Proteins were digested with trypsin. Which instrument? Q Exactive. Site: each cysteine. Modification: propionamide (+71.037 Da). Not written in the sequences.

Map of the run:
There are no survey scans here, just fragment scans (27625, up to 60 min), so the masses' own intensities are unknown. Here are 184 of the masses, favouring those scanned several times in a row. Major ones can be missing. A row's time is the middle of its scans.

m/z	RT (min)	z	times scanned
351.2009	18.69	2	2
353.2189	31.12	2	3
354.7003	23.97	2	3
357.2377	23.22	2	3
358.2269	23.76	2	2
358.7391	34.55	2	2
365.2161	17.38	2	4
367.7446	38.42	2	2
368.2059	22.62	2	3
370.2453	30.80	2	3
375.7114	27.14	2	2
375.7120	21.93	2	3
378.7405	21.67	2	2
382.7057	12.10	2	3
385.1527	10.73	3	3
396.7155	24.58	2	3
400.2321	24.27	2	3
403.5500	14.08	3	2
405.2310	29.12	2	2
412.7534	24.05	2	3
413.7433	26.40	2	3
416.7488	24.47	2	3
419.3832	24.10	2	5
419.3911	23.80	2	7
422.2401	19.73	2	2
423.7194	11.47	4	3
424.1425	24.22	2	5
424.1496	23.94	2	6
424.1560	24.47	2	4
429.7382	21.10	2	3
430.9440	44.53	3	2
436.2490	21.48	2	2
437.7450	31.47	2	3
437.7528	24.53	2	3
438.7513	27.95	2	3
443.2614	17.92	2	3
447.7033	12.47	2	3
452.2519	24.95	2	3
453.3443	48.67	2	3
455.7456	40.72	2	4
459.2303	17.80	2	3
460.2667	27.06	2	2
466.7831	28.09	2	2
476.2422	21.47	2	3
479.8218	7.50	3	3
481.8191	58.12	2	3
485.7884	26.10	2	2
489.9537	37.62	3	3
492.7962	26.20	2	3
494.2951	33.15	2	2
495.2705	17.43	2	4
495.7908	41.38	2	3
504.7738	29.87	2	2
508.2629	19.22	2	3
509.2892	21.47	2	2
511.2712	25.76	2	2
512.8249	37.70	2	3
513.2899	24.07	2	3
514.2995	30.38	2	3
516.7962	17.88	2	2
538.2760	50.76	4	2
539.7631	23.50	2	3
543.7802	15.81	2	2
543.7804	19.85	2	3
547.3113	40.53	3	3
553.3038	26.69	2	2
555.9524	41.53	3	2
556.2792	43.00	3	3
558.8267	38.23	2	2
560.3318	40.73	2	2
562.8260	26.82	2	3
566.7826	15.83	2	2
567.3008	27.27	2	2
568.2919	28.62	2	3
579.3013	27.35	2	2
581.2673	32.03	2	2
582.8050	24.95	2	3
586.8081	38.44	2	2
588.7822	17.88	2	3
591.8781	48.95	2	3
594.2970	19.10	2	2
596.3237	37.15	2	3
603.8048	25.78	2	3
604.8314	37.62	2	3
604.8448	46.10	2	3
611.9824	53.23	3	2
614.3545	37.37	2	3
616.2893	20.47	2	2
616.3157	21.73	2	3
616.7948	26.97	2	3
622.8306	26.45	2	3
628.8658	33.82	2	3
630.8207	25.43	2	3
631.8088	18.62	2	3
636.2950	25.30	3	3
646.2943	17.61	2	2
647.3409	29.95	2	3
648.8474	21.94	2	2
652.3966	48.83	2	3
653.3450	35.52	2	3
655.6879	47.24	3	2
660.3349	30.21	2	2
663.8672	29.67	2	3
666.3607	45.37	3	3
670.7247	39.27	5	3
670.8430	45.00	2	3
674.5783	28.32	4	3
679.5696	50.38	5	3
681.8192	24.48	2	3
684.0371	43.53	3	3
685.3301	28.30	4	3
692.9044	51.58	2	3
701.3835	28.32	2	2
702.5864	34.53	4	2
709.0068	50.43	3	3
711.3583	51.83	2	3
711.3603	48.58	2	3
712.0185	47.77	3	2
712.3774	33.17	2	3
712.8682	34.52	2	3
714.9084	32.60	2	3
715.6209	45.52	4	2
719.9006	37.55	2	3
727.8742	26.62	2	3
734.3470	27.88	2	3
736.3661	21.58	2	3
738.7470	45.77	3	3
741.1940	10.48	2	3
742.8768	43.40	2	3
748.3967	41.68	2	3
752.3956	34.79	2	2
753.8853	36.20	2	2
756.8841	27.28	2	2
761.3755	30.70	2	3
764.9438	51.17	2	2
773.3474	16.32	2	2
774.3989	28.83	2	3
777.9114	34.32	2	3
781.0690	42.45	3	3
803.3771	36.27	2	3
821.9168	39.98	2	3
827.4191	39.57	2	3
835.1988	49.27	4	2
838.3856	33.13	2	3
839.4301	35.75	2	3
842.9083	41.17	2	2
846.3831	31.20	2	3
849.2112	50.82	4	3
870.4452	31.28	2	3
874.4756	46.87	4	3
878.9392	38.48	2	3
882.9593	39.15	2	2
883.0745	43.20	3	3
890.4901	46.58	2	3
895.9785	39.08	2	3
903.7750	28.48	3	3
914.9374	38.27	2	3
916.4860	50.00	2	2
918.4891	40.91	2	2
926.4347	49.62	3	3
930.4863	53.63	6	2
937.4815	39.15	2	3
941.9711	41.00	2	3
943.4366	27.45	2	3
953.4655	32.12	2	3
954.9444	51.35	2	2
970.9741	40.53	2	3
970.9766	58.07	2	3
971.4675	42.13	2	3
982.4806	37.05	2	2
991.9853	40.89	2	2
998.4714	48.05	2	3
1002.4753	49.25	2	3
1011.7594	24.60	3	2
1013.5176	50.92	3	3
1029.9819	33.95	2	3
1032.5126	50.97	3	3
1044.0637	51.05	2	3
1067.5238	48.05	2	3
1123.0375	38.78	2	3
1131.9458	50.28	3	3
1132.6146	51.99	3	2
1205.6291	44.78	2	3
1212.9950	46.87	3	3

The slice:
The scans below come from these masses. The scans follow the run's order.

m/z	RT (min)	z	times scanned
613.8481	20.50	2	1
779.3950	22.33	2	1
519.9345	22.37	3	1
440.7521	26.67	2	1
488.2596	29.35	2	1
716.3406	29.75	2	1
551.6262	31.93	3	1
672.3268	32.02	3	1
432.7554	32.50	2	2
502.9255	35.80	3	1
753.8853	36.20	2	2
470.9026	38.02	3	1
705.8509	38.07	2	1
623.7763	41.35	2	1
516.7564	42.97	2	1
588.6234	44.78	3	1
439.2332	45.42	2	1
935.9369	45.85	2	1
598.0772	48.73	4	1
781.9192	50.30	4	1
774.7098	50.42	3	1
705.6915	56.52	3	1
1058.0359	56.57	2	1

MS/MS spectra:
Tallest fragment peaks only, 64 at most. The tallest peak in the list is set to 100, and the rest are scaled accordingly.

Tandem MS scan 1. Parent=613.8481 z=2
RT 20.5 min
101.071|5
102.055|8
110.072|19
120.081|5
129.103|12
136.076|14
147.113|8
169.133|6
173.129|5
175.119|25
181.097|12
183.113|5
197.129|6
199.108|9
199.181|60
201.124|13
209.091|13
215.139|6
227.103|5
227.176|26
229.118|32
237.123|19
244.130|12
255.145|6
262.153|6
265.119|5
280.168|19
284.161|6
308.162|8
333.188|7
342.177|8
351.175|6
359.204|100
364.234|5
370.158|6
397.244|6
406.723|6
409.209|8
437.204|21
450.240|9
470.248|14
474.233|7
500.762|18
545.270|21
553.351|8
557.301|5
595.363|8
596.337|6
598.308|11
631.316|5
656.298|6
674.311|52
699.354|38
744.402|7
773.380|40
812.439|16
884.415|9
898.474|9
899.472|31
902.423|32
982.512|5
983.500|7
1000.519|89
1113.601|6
Ion assignments: 101.071 (Imm-Q); 110.072 (Imm-H); 173.129 (internal SL-28); 175.119 (y1); 183.113 (internal SL-18); 197.129 (internal IT-18); 199.181 (a2); 201.124 (internal SL); 215.139 (internal IT); 227.176 (b2); 262.153 (y2); 333.188 (y3); 397.244 (b4-18); 406.723 (y7(2+)); 450.240 (y8(2+)); 470.248 (y4); 500.762 (y9(2+)); 557.301 (y10(2+)); 598.308 (y5); 699.354 (y6); 812.439 (y7); 899.472 (y8); 982.512 (y9-18); 983.500 (y9-17); 1000.519 (y9); 1113.601 (y10)
Candidate: IITSLTQHASR (firm)
Further peaks fit a co-eluting peptide: EPVEVEADPSR (2+, m/z 614.30): 227.103 (b2); 359.204 (y3); 474.233 (y4); 545.270 (y5); 674.311 (y6); 773.380 (y7); 902.423 (y8)

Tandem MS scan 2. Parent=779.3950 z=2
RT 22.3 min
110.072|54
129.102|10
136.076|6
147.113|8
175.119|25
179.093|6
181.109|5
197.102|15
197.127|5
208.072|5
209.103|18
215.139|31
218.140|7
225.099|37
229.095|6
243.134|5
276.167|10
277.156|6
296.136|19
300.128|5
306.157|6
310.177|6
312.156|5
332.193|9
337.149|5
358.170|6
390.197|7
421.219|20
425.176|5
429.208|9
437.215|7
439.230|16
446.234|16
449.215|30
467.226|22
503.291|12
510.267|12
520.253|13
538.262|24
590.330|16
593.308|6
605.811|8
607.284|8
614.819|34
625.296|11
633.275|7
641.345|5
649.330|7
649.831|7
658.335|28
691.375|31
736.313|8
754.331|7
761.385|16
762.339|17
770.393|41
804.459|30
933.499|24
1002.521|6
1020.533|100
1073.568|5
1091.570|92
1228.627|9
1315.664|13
Ion assignments: 110.072 (Imm-H); 175.119 (y1); 181.109 (internal HA-28); 197.102 (internal SH-28); 209.103 (internal HA); 215.139 (a2); 225.099 (internal SH); 243.134 (b2); 296.136 (internal SHA); 312.156 (b3-18); 425.176 (internal HASE); 439.230 (a4); 449.215 (b4-18); 467.226 (b4); 503.291 (y5); 510.267 (a5); 520.253 (b5-18); 538.262 (b5); 590.330 (y6); 605.811 (y12-18(2+)); 607.284 (b6-18); 614.819 (y12(2+)); 625.296 (b6); 649.330 (y13-18(2+)); 649.831 (y13-18(2+) 13C); 658.335 (y13(2+)); 691.375 (y7); 754.331 (b7); 770.393 (precursor-18(2+)); 804.459 (y8); 933.499 (y9); 1002.521 (y10-18); 1020.533 (y10); 1073.568 (y11-18); 1091.570 (y11); 1228.627 (y12); 1315.664 (y13)
Candidate: EISHASELTSGGTLR (firm)

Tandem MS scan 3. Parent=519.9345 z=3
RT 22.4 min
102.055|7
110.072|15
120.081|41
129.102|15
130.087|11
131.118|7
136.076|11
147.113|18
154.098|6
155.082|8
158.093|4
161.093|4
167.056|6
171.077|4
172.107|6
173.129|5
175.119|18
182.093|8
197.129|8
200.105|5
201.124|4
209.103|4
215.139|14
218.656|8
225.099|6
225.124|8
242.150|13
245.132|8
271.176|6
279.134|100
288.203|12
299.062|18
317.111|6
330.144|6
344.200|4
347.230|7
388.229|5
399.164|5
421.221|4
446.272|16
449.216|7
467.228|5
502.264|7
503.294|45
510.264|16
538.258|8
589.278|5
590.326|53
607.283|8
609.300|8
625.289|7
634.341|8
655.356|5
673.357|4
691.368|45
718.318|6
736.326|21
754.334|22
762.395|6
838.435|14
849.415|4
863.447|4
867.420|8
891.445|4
The same neutral mass as scan 2, in a different charge state and at about the same time. Recurring here: scan 2's b4, b5, b6, b7, y1, y5, y6 and y7.
Ion assignments: 102.055 (a1); 110.072 (Imm-H); 158.093 (y1-17); 173.129 (internal IS-28); 175.119 (y1); 201.124 (internal IS); 209.103 (internal HA); 215.139 (a2); 225.099 (internal SH); 225.124 (b2-18); 271.176 (y2-17); 288.203 (y2); 446.272 (y4); 449.216 (b4-18); 467.228 (b4); 502.264 (y10-17(2+)); 503.294 (y5); 510.264 (a5); 538.258 (b5); 590.326 (y6); 607.283 (b6-18); 625.289 (b6); 673.357 (y7-18); 691.368 (y7); 736.326 (b7-18); 754.334 (b7); 849.415 (b8-18); 867.420 (b8)
Candidate: EISHASELTSGGTLR (firm)

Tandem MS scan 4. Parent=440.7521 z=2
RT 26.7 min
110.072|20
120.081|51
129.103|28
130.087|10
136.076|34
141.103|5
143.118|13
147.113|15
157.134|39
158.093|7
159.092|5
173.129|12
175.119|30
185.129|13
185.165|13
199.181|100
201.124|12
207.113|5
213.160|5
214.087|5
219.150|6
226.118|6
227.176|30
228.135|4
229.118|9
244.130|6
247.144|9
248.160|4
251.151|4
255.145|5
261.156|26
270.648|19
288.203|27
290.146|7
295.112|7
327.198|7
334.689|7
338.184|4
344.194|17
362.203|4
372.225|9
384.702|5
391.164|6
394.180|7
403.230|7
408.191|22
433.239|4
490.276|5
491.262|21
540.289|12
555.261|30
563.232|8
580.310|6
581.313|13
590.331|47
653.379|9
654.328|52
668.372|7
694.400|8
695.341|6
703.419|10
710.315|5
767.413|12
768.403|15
Ion assignments: 120.081 (Imm-F); 129.103 (y1-18); 130.087 (y1-17); 147.113 (y1); 199.181 (a2); 227.176 (b2); 244.130 (y2-17); 261.156 (y2); 344.194 (y3-64); 391.164 (y3-17); 394.180 (internal VFM(ox)); 408.191 (y3); 491.262 (y4-64); 555.261 (y4); 590.331 (y5-64); 654.328 (y5); 703.419 (y6-64); 767.413 (y6)
Candidate: IIVFM(ox)NK (firm)

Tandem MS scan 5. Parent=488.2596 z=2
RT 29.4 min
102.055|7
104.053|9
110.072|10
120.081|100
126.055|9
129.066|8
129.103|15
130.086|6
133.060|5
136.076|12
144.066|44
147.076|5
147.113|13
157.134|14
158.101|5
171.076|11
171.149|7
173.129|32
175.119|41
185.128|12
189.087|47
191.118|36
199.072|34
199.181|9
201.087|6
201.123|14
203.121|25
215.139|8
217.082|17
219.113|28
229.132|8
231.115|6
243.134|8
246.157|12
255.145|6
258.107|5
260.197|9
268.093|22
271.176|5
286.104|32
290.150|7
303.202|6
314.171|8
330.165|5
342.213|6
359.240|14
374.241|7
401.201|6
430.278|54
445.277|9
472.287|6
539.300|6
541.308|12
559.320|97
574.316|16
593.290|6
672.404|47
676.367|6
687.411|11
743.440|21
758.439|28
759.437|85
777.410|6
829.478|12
Ion assignments: 102.055 (Imm-E); 157.134 (internal AL-28); 173.129 (internal SL-28); 175.119 (y1); 185.128 (internal AL); 189.087 (a2); 199.072 (b2-18); 201.087 (internal EA); 201.123 (internal SL); 215.139 (internal LE-28); 217.082 (b2); 229.132 (y2-17); 243.134 (internal LE); 246.157 (y2); 286.104 (b3-18); 314.171 (internal LEA); 330.165 (internal SLE); 342.213 (y3-17); 359.240 (y3); 401.201 (internal SLEA); 430.278 (y4); 541.308 (y5-18); 559.320 (y5); 672.404 (y6); 759.437 (y7)
Candidate: DTSLEALAR (firm)
Further peaks fit a co-eluting peptide: FAALEAAGVK (2+, m/z 488.78): 147.113 (y1); 219.113 (b2); 290.150 (b3); 303.202 (y3); 374.241 (y4); 445.277 (y5); 574.316 (y6); 758.439 (y8); 829.478 (y9)

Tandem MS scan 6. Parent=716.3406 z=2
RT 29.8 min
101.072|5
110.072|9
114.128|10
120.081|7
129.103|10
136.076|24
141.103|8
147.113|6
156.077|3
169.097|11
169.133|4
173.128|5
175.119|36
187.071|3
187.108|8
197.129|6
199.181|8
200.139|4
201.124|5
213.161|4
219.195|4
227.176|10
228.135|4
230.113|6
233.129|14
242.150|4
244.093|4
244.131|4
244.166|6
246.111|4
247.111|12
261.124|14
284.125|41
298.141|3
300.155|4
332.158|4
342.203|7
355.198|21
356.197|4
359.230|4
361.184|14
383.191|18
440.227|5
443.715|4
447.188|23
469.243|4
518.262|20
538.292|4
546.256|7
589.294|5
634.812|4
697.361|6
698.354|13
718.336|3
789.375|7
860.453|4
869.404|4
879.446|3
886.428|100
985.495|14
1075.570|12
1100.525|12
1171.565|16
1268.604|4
Ion assignments: 136.076 (Imm-Y); 141.103 (internal PA-28); 169.097 (internal PA); 169.133 (internal VP-28); 175.119 (y1); 187.071 (internal AD); 197.129 (internal VP); 233.129 (a2); 261.124 (b2); 284.125 (internal PAD); 298.141 (internal PAE); 300.155 (internal IDA); 332.158 (b3); 361.184 (y3); 383.191 (internal PADV); 443.715 (y8(2+)); 447.188 (b4); 518.262 (a5); 546.256 (b5); 589.294 (y5); 634.812 (y12(2+)); 718.336 (y6); 789.375 (y7); 869.404 (y8-17); 886.428 (y8); 985.495 (y9); 1100.525 (y10); 1171.565 (y11); 1268.604 (y12)
Candidate: YPADVPAEIDADR (firm)

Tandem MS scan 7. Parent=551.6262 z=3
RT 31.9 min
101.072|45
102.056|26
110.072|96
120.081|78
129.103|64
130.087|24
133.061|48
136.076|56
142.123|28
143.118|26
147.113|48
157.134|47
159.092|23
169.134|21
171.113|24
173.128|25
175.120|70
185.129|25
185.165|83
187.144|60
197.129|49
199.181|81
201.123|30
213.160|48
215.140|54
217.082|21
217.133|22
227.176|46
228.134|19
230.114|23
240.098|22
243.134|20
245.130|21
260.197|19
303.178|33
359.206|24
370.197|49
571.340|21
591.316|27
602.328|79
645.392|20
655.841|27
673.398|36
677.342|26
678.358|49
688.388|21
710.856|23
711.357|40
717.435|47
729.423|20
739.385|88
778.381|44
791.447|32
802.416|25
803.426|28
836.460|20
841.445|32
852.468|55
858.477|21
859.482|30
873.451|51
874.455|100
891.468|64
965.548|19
Ion assignments: 101.072 (Imm-Q); 102.056 (Imm-E); 110.072 (Imm-H); 175.120 (y1); 187.144 (a2); 197.129 (b2-18); 215.140 (b2); 303.178 (y2); 370.197 (y6(2+)); 591.316 (y10(2+)); 602.328 (y5); 655.841 (y11(2+)); 710.856 (y12-18(2+)); 711.357 (y12-17(2+)); 739.385 (y6); 852.468 (y7); 965.548 (y8)
Candidate: LTQESEILHGIEQR (firm)

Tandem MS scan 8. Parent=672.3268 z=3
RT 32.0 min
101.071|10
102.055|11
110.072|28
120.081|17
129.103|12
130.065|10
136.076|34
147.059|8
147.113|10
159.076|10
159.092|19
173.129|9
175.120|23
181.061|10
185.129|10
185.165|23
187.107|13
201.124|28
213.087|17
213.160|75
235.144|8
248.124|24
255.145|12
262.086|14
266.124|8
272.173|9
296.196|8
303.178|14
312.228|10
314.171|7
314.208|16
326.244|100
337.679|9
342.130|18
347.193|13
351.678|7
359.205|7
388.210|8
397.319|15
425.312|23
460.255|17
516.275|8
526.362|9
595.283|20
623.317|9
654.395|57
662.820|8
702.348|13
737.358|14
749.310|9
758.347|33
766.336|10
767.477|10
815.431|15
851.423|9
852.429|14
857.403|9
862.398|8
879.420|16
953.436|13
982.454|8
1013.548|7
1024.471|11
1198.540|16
Ion assignments: 101.071 (Imm-Q); 102.055 (Imm-E); 110.072 (Imm-H); 136.076 (Imm-Y); 159.092 (Imm-W); 175.120 (y1); 303.178 (y2); 342.130 (internal PDE); 351.678 (b5(2+)); 388.210 (b3); 595.283 (y4); 702.348 (b5); 758.347 (y5); 815.431 (b6); 1198.540 (y9)
Candidate: IHHQWLPDEVYYEQR isolated at M+2 (firm)

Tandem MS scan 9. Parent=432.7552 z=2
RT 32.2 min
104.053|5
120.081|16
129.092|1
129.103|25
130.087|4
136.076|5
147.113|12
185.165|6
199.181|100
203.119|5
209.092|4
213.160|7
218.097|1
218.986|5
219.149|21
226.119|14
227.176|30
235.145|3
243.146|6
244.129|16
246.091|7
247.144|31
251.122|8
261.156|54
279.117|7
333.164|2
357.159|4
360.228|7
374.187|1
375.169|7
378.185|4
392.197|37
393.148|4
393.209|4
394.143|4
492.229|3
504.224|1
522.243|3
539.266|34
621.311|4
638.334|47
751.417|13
Against scan 4, this peptide measures about 15.99 Da lighter. The peaks in common include scan 4's b2, y1 and y2. Shifted by that mass: scan 4's y3 to 392.197, y4 to 539.266, y5 to 638.334, y6 to 751.417.
Ion assignments: 104.053 (Imm-M); 120.081 (Imm-F); 129.103 (y1-18); 130.087 (y1-17); 147.113 (y1); 185.165 (internal IV-28); 199.181 (a2); 213.160 (internal IV); 218.097 (internal MN-28); 219.149 (internal VF-28); 227.176 (b2); 243.146 (y2-18); 244.129 (y2-17); 246.091 (internal MN); 247.144 (internal VF); 251.122 (internal FM-28); 261.156 (y2); 279.117 (internal FM); 360.228 (internal IVF); 374.187 (y3-18); 375.169 (y3-17); 378.185 (internal VFM); 392.197 (y3); 492.229 (internal VFMN); 522.243 (y4-17); 539.266 (y4); 621.311 (y5-17); 638.334 (y5); 751.417 (y6)
Candidate: IIVFMNK (firm)

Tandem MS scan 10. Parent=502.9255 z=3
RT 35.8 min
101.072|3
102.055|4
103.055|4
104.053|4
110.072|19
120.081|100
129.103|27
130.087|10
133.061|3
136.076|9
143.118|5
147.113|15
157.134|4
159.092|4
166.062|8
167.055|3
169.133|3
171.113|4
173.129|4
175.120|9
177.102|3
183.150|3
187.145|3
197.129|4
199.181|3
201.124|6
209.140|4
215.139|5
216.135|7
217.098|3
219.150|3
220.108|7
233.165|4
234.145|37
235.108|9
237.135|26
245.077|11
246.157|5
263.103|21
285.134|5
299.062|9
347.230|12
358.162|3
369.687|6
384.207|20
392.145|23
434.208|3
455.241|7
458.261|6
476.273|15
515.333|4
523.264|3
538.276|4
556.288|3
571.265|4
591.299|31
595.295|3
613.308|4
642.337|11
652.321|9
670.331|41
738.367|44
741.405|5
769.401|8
Ion assignments: 102.055 (Imm-E); 110.072 (Imm-H); 120.081 (Imm-F); 129.103 (y1-18); 130.087 (y1-17); 147.113 (y1); 173.129 (internal IS-28); 201.124 (internal IS); 209.140 (a2); 216.135 (y2-18); 234.145 (y2); 235.108 (internal FD-28); 237.135 (b2); 245.077 (internal DE); 263.103 (internal FD); 285.134 (internal HF); 347.230 (y3); 358.162 (internal DEI); 369.687 (y6(2+)); 384.207 (b3); 392.145 (internal FDE); 455.241 (b4); 458.261 (y4-18); 476.273 (y4); 538.276 (b5-18); 556.288 (b5); 591.299 (y5); 595.295 (b6-18); 613.308 (b6); 642.337 (a7); 652.321 (b7-18); 670.331 (b7); 738.367 (y6); 741.405 (a8); 769.401 (b8)
Candidate: VHFATGGVFDEISK (firm)

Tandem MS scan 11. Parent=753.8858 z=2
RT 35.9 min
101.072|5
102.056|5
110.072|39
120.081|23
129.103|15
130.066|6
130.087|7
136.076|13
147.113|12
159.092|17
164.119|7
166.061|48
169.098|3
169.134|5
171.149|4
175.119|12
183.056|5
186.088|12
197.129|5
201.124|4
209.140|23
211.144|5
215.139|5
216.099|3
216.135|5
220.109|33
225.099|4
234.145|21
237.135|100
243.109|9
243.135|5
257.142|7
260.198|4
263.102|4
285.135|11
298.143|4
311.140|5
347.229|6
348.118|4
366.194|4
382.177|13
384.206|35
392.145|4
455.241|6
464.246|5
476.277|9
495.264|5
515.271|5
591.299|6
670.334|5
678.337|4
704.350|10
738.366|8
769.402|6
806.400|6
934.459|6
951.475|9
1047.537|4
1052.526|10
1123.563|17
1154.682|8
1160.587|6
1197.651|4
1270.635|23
Same neutral mass as scan 10, at another charge and at about the same time. Recurring here: that scan's b7, b8, y1, y2, y3, y4, y5 and y6.
Ion assignments: 102.056 (Imm-E); 110.072 (Imm-H); 120.081 (Imm-F); 129.103 (y1-18); 130.087 (y1-17); 147.113 (y1); 201.124 (internal IS); 209.140 (a2); 215.139 (internal EI-28); 216.099 (internal TGG); 216.135 (y2-18); 234.145 (y2); 237.135 (b2); 243.135 (internal EI); 257.142 (internal HF-28); 263.102 (internal FD); 285.135 (internal HF); 347.229 (y3); 366.194 (b3-18); 384.206 (b3); 392.145 (internal FDE); 455.241 (b4); 476.277 (y4); 591.299 (y5); 670.334 (b7); 704.350 (y13(2+)); 738.366 (y6); 769.402 (b8); 934.459 (y9-17); 951.475 (y9); 1052.526 (y10); 1123.563 (y11); 1270.635 (y12)
Candidate: VHFATGGVFDEISK (firm)

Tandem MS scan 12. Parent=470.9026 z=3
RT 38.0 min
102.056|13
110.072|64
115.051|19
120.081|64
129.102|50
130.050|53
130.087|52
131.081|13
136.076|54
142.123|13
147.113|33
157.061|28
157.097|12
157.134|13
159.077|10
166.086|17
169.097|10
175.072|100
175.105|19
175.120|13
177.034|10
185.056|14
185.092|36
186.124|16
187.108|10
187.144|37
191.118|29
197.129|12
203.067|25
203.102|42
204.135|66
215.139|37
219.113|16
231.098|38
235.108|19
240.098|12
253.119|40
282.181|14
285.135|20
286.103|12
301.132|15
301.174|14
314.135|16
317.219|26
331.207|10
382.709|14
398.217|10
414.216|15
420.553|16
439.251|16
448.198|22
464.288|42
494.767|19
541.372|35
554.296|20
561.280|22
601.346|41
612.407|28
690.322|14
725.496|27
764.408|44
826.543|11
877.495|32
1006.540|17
Ion assignments: 102.056 (Imm-E); 110.072 (Imm-H); 120.081 (Imm-F); 129.102 (y1-18); 130.087 (y1-17); 136.076 (Imm-Y); 147.113 (y1); 175.072 (a2); 185.056 (b2-18); 185.092 (internal TT-18); 186.124 (y2-18); 187.108 (y2-17); 203.067 (b2); 203.102 (internal TT); 204.135 (y2); 231.098 (internal TE); 285.135 (internal HF); 286.103 (b3-18); 301.132 (internal YH); 301.174 (y5(2+)); 317.219 (y3); 382.709 (y6(2+)); 398.217 (internal HFI); 414.216 (internal LYH); 439.251 (y7(2+)); 448.198 (internal YHF); 464.288 (y4); 494.767 (y8-18(2+)); 554.296 (y9(2+)); 561.280 (internal LYHF); 601.346 (y5); 764.408 (y6); 877.495 (y7); 1006.540 (y8)
Candidate: DSTTELYHFIGK (firm)

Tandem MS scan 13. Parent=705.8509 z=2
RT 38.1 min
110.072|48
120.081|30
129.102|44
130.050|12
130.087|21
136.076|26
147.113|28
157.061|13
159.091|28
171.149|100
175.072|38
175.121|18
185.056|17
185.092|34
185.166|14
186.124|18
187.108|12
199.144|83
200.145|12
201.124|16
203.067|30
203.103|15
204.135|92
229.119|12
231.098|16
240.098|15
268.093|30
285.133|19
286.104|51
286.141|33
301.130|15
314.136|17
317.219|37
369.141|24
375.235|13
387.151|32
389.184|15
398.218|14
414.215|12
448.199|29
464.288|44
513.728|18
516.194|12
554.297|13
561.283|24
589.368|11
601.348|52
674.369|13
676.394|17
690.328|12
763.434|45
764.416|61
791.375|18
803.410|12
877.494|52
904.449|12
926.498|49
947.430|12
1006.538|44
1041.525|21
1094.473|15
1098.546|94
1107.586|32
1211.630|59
Same neutral mass as scan 12, in a different charge state and at about the same time. Shared peaks include that scan's y2, y3, y4, y5, y6, y7, y8 and y9(2+).
Ion assignments: 110.072 (Imm-H); 120.081 (Imm-F); 129.102 (y1-18); 130.087 (y1-17); 136.076 (Imm-Y); 147.113 (y1); 175.072 (a2); 185.056 (b2-18); 185.092 (internal TT-18); 186.124 (y2-18); 187.108 (y2-17); 203.067 (b2); 203.103 (internal TT); 204.135 (y2); 231.098 (internal TE); 285.133 (internal HF); 286.104 (b3-18); 301.130 (internal YH); 317.219 (y3); 387.151 (b4-18); 398.218 (internal HFI); 414.215 (internal LYH); 448.199 (internal YHF); 464.288 (y4); 516.194 (b5-18); 554.297 (y9(2+)); 561.283 (internal LYHF); 601.348 (y5); 764.416 (y6); 877.494 (y7); 1006.538 (y8); 1094.473 (b9); 1107.586 (y9)
Candidate: DSTTELYHFIGK (firm)

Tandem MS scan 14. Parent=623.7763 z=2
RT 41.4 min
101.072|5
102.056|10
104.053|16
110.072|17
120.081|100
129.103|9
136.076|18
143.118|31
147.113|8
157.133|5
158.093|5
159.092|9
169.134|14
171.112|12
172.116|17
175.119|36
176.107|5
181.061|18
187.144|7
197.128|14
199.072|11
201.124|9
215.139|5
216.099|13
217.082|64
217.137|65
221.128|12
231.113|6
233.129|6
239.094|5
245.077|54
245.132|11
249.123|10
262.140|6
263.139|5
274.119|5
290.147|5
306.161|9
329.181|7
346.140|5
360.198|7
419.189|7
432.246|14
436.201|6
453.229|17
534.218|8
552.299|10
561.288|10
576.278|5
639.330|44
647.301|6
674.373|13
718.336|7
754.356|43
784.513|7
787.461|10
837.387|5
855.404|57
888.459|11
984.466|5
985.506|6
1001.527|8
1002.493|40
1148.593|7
Ion assignments: 102.056 (Imm-E); 104.053 (Imm-M); 120.081 (Imm-F); 158.093 (y1-17); 175.119 (y1); 217.082 (a2); 221.128 (internal FT-28); 231.113 (internal FT-18); 245.077 (b2); 249.123 (internal FT); 306.161 (y2); 436.201 (y3-17); 453.229 (y3); 552.299 (y4); 639.330 (y5); 754.356 (y6); 837.387 (y7-18); 855.404 (y7); 984.466 (y8-18)
Candidate: DEFTDSVFMR (firm)

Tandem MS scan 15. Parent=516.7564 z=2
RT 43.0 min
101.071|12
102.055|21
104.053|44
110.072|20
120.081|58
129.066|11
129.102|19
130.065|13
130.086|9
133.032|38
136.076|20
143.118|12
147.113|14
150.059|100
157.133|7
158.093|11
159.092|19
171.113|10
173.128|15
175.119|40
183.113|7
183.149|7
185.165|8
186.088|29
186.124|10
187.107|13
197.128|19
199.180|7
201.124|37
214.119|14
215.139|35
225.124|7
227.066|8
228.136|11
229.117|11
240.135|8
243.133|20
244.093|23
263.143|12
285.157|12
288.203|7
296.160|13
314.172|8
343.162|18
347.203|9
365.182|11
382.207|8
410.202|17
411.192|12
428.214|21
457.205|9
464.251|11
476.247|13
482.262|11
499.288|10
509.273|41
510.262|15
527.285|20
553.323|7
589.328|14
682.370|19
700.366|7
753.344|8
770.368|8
Ion assignments: 101.071 (Imm-Q); 102.055 (a1); 104.053 (Imm-M); 150.059 (y1); 215.139 (a2); 225.124 (b2-18); 243.133 (b2); 263.143 (y2); 285.157 (internal ANV); 296.160 (b3-18); 314.172 (b3); 343.162 (internal VQD); 410.202 (b4-18); 411.192 (b4-17); 428.214 (b4); 457.205 (internal NVQD); 499.288 (a5); 509.273 (b5-18); 510.262 (b5-17); 527.285 (b5); 753.344 (b7-17); 770.368 (b7)
Candidate: ELANVQDLM (firm)

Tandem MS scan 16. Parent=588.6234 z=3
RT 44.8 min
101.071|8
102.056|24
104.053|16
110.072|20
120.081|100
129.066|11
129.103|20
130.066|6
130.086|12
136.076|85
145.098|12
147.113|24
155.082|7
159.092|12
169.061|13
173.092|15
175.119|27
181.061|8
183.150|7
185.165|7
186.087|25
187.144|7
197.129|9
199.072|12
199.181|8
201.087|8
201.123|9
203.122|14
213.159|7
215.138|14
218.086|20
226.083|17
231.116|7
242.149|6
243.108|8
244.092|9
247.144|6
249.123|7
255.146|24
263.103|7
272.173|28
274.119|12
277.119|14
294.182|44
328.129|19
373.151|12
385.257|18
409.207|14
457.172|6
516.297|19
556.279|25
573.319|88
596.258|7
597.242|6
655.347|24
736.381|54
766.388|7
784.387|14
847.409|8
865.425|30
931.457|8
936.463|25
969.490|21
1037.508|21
Ion assignments: 101.071 (Imm-Q); 102.056 (Imm-E); 104.053 (Imm-M); 136.076 (Imm-Y); 145.098 (internal TA-28); 155.082 (internal TA-18); 159.092 (Imm-W); 169.061 (b2-17); 173.092 (internal TA); 175.119 (y1); 186.087 (b2); 187.144 (internal IT-28); 197.129 (internal IT-18); 201.087 (internal AE); 215.138 (internal IT); 226.083 (b3-17); 243.108 (b3); 255.146 (y2-17); 272.173 (y2); 385.257 (y3); 516.297 (y4); 573.319 (y5); 596.258 (b6-18); 597.242 (b6-17); 736.381 (y6); 847.409 (y7-18); 865.425 (y7); 936.463 (y8); 1037.508 (y9)
Candidate: GQGQGWITAEYGMLPR (firm)

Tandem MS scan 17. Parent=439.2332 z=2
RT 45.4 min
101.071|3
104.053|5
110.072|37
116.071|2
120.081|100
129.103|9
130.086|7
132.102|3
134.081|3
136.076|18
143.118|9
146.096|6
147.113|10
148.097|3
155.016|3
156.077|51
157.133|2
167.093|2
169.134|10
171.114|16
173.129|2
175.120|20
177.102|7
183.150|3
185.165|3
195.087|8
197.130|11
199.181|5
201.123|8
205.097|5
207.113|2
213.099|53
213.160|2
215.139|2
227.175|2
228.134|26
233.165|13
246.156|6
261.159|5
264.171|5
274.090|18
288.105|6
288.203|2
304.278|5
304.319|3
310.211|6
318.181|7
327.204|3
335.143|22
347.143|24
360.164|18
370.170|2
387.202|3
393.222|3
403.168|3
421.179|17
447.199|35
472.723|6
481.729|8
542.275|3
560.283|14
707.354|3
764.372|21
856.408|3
Ion assignments: 110.072 (Imm-H); 120.081 (Imm-F); 143.118 (a2); 156.077 (y1); 171.114 (b2); 173.129 (internal LS-28); 177.102 (internal GF-28); 195.087 (y2-18); 201.123 (internal LS); 205.097 (internal GF); 213.099 (y2); 233.165 (internal FL-28); 261.159 (internal FL); 318.181 (b3); 360.164 (y3); 447.199 (y4); 542.275 (y5-18); 560.283 (y5); 707.354 (y6); 764.372 (y7)
Candidate: IGFLSFGH (firm)

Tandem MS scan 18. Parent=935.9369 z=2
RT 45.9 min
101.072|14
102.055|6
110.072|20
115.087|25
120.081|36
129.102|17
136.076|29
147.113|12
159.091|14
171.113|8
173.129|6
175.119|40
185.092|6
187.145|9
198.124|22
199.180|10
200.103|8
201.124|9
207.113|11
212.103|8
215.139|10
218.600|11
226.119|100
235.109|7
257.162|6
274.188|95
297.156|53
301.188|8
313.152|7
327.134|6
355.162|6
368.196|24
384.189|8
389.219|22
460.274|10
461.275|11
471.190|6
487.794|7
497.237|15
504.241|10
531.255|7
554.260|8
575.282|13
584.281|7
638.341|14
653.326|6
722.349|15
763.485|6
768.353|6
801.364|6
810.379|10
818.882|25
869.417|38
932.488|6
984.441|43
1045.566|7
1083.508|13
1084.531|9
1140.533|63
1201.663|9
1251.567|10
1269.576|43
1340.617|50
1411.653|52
Ion assignments: 101.072 (Imm-Q); 102.055 (Imm-E); 120.081 (Imm-F); 175.119 (y1); 185.092 (internal SP); 198.124 (internal PQ-28); 200.103 (internal QA); 207.113 (a2); 226.119 (internal PQ); 235.109 (b2); 257.162 (y2-17); 274.188 (y2); 297.156 (internal PQA); 313.152 (internal SPQ); 368.196 (internal PQAA); 384.189 (internal SPQA); 389.219 (y3); 497.237 (internal PQAAE); 504.241 (y4); 531.255 (b5); 554.260 (internal PQAAEG); 575.282 (y5); 584.281 (b6-18); 722.349 (y6); 810.379 (y15-17(2+)); 818.882 (y15(2+)); 869.417 (y7); 984.441 (y8); 1083.508 (y9); 1140.533 (y10); 1251.567 (y11-18); 1269.576 (y11); 1340.617 (y12); 1411.653 (y13)
Candidate: FSPQAAEGVDFFADDVR (firm)

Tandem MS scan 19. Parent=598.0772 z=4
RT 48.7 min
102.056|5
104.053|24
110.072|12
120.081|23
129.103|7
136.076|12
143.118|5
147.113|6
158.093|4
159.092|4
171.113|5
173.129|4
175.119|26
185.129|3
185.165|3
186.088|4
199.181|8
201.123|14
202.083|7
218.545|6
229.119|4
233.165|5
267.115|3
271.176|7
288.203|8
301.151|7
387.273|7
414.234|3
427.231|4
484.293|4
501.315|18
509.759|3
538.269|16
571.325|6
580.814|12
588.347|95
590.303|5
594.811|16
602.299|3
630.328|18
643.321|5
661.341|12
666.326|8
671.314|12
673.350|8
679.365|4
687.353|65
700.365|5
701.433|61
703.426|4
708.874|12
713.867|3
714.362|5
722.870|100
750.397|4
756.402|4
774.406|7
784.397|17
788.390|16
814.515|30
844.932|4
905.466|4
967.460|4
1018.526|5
Ion assignments: 102.056 (Imm-E); 104.053 (Imm-M); 110.072 (Imm-H); 120.081 (Imm-F); 143.118 (a2); 158.093 (y1-17); 171.113 (b2); 173.129 (internal IS-28); 175.119 (y1); 185.129 (internal LA); 186.088 (internal AN); 201.123 (internal IS); 202.083 (internal SN); 271.176 (y2-17); 288.203 (y2); 301.151 (internal SNV); 387.273 (y3); 414.234 (internal ISNV); 484.293 (y4-17); 501.315 (y4); 509.759 (b9(2+)); 538.269 (b10(2+)); 571.325 (y5-17); 588.347 (y5); 590.303 (internal PHGLAN); 594.811 (b11(2+)); 630.328 (b12(2+)); 643.321 (a6); 671.314 (b6); 687.353 (b13(2+)); 701.433 (y6); 713.867 (b14-18(2+)); 714.362 (b14-17(2+)); 722.870 (b14(2+)); 756.402 (a7); 784.397 (b7); 788.390 (b15(2+)); 814.515 (y7); 844.932 (b16(2+))
Candidate: LGSEFHIPHGLANAMLISNVIR (firm)

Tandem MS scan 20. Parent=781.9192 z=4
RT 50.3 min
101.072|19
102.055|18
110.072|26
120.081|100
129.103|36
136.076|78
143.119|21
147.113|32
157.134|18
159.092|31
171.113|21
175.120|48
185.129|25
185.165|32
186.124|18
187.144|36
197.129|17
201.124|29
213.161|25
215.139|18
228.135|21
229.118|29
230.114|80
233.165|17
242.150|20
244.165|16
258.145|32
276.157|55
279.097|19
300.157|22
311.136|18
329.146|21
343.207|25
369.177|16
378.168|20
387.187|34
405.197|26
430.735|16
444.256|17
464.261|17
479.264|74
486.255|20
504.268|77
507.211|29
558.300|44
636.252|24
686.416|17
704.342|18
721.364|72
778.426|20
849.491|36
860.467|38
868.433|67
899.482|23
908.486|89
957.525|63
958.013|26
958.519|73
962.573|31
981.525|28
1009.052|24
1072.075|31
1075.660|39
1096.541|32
Ion assignments: 101.072 (Imm-Q); 102.055 (a1); 110.072 (Imm-H); 120.081 (Imm-F); 136.076 (Imm-Y); 143.119 (internal AV-28); 171.113 (internal AV); 175.120 (y1); 185.165 (internal VL-28); 187.144 (internal TL-28); 197.129 (internal PV); 201.124 (internal VT); 213.161 (internal VL); 215.139 (internal TL); 229.118 (internal EV); 230.114 (a2); 311.136 (b3-18); 329.146 (b3); 343.207 (y3); 444.256 (y4); 558.300 (y5); 704.342 (y6-17); 721.364 (y6); 868.433 (y7); 899.482 (y25(3+)); 908.486 (b18(2+)); 958.013 (b19(2+)); 958.519 (b19(2+) 13C); 981.525 (y8); 1072.075 (b21(2+)); 1096.541 (y9)
Candidate: EQAVTVKPAAHPVGSTLEVLDLFYNTPAR isolated at M+1 (good)

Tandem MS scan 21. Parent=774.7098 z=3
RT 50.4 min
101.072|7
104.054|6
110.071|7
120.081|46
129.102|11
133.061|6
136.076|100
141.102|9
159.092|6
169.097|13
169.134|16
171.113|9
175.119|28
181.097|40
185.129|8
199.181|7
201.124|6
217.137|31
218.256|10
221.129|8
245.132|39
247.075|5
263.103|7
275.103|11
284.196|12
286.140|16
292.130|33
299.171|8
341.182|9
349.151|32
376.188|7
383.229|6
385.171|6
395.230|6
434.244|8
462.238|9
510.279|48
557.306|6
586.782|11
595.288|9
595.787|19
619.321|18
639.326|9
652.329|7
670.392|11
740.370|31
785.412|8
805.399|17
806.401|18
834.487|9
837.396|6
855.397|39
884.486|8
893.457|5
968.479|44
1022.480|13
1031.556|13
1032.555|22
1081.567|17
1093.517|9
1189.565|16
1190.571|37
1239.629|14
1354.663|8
Ion assignments: 101.072 (Imm-Q); 104.054 (Imm-M); 110.071 (Imm-H); 120.081 (Imm-F); 136.076 (Imm-Y); 171.113 (internal GL); 175.119 (y1); 247.075 (internal DM); 263.103 (internal FD); 275.103 (b2-17); 284.196 (internal GLI); 292.130 (b2); 299.171 (internal QGL); 349.151 (b3); 376.188 (internal IFD); 434.244 (a4); 462.238 (b4); 510.279 (y4); 557.306 (b5-18); 639.326 (y5); 740.370 (y6); 855.397 (y7); 968.479 (y8); 1081.567 (y9); 1239.629 (y11); 1354.663 (y12)
Candidate: YQGLIFDMDGTILDTEPTHR (firm)

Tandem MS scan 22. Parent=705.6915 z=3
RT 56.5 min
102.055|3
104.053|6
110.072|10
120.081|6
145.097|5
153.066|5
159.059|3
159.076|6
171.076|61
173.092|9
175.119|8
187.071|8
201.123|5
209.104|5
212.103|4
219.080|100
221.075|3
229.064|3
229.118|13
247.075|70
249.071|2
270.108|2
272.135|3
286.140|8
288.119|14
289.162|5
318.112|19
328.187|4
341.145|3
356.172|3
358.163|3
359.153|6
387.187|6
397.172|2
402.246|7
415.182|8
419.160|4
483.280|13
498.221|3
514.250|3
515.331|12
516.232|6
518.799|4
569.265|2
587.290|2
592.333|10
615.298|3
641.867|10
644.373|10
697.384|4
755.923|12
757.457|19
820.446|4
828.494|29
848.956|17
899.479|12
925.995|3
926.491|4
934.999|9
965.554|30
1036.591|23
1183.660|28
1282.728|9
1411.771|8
Ion assignments: 102.055 (Imm-E); 104.053 (Imm-M); 110.072 (Imm-H); 120.081 (Imm-F); 145.097 (internal AT-28); 159.076 (internal TG); 173.092 (internal AT); 175.119 (y1); 187.071 (internal GE); 201.123 (internal EV-28); 209.104 (internal AH); 219.080 (a2); 229.064 (b2-18); 229.118 (internal EV); 247.075 (b2); 270.108 (internal TGE-18); 272.135 (y2-17); 286.140 (internal GEV); 288.119 (internal TGE); 289.162 (y2); 318.112 (b3); 328.187 (internal VEV); 356.172 (internal FAH); 358.163 (internal EVE); 387.187 (internal TGEV); 402.246 (y3); 415.182 (internal GEVE); 419.160 (b4); 483.280 (y8(2+)); 515.331 (y4); 518.799 (y9(2+)); 592.333 (y10(2+)); 641.867 (y11(2+)); 644.373 (y5); 697.384 (y12-18(2+)); 755.923 (y13(2+)); 757.457 (y6); 820.446 (y14(2+)); 828.494 (y7); 848.956 (y15(2+)); 899.479 (y16(2+)); 925.995 (y17-18(2+)); 926.491 (y17-17(2+)); 934.999 (y17(2+)); 965.554 (y8); 1036.591 (y9); 1183.660 (y10); 1282.728 (y11); 1411.771 (y12)
Candidate: DMATGEVEVFAHALEIINR (firm)

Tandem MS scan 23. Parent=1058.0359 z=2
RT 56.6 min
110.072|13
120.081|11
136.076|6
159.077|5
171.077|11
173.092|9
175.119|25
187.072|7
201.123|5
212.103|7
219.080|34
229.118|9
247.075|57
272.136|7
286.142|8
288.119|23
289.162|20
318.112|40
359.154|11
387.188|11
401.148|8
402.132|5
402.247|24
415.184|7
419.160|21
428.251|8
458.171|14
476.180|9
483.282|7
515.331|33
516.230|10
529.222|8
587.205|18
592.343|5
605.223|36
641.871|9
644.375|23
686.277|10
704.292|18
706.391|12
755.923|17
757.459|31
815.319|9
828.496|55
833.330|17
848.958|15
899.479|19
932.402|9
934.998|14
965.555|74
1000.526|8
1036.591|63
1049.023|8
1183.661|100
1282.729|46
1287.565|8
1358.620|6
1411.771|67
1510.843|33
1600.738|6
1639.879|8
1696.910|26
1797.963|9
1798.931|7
The same neutral mass as scan 22, at another charge and at about the same time. The peaks in common include that scan's y10, y11, y11(2+), y12, y13(2+), y15(2+), y16(2+) and y17(2+).
Ion assignments: 110.072 (Imm-H); 120.081 (Imm-F); 159.077 (internal TG); 173.092 (internal AT); 175.119 (y1); 187.072 (internal GE); 201.123 (internal EV-28); 219.080 (a2); 229.118 (internal EV); 247.075 (b2); 272.136 (y2-17); 286.142 (internal GEV); 288.119 (internal TGE); 289.162 (y2); 318.112 (b3); 359.154 (internal ATGE); 387.188 (internal TGEV); 401.148 (b4-18); 402.247 (y3); 415.184 (internal GEVE); 419.160 (b4); 458.171 (b5-18); 476.180 (b5); 515.331 (y4); 605.223 (b6); 641.871 (y11(2+)); 644.375 (y5); 686.277 (b7-18); 704.292 (b7); 706.391 (y12(2+)); 755.923 (y13(2+)); 757.459 (y6); 815.319 (b8-18); 828.496 (y7); 833.330 (b8); 848.958 (y15(2+)); 899.479 (y16(2+)); 932.402 (b9); 934.998 (y17(2+)); 965.555 (y8); 1000.526 (y18(2+)); 1036.591 (y9); 1049.023 (precursor-18(2+)); 1183.661 (y10); 1282.729 (y11); 1287.565 (b12); 1358.620 (b13); 1411.771 (y12); 1510.843 (y13); 1600.738 (b15); 1639.879 (y14); 1696.910 (y15); 1797.963 (y16)
Candidate: DMATGEVEVFAHALEIINR (firm)

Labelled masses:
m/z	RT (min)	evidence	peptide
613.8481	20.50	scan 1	IITSLTQHASR
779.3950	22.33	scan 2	EISHASELTSGGTLR
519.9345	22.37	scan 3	EISHASELTSGGTLR
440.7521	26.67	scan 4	IIVFM(ox)NK
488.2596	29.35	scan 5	DTSLEALAR
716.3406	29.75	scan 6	YPADVPAEIDADR
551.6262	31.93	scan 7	LTQESEILHGIEQR
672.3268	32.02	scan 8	IHHQWLPDEVYYEQR isolated at M+2
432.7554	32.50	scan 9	IIVFMNK
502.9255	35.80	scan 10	VHFATGGVFDEISK
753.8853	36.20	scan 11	VHFATGGVFDEISK
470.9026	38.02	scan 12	DSTTELYHFIGK
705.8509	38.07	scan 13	DSTTELYHFIGK
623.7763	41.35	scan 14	DEFTDSVFMR
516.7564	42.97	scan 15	ELANVQDLM
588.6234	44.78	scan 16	GQGQGWITAEYGMLPR
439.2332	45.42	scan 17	IGFLSFGH
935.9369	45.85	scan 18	FSPQAAEGVDFFADDVR
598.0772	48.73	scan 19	LGSEFHIPHGLANAMLISNVIR
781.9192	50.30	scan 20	EQAVTVKPAAHPVGSTLEVLDLFYNTPAR isolated at M+1
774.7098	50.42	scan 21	YQGLIFDMDGTILDTEPTHR
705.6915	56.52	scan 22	DMATGEVEVFAHALEIINR
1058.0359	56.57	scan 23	DMATGEVEVFAHALEIINR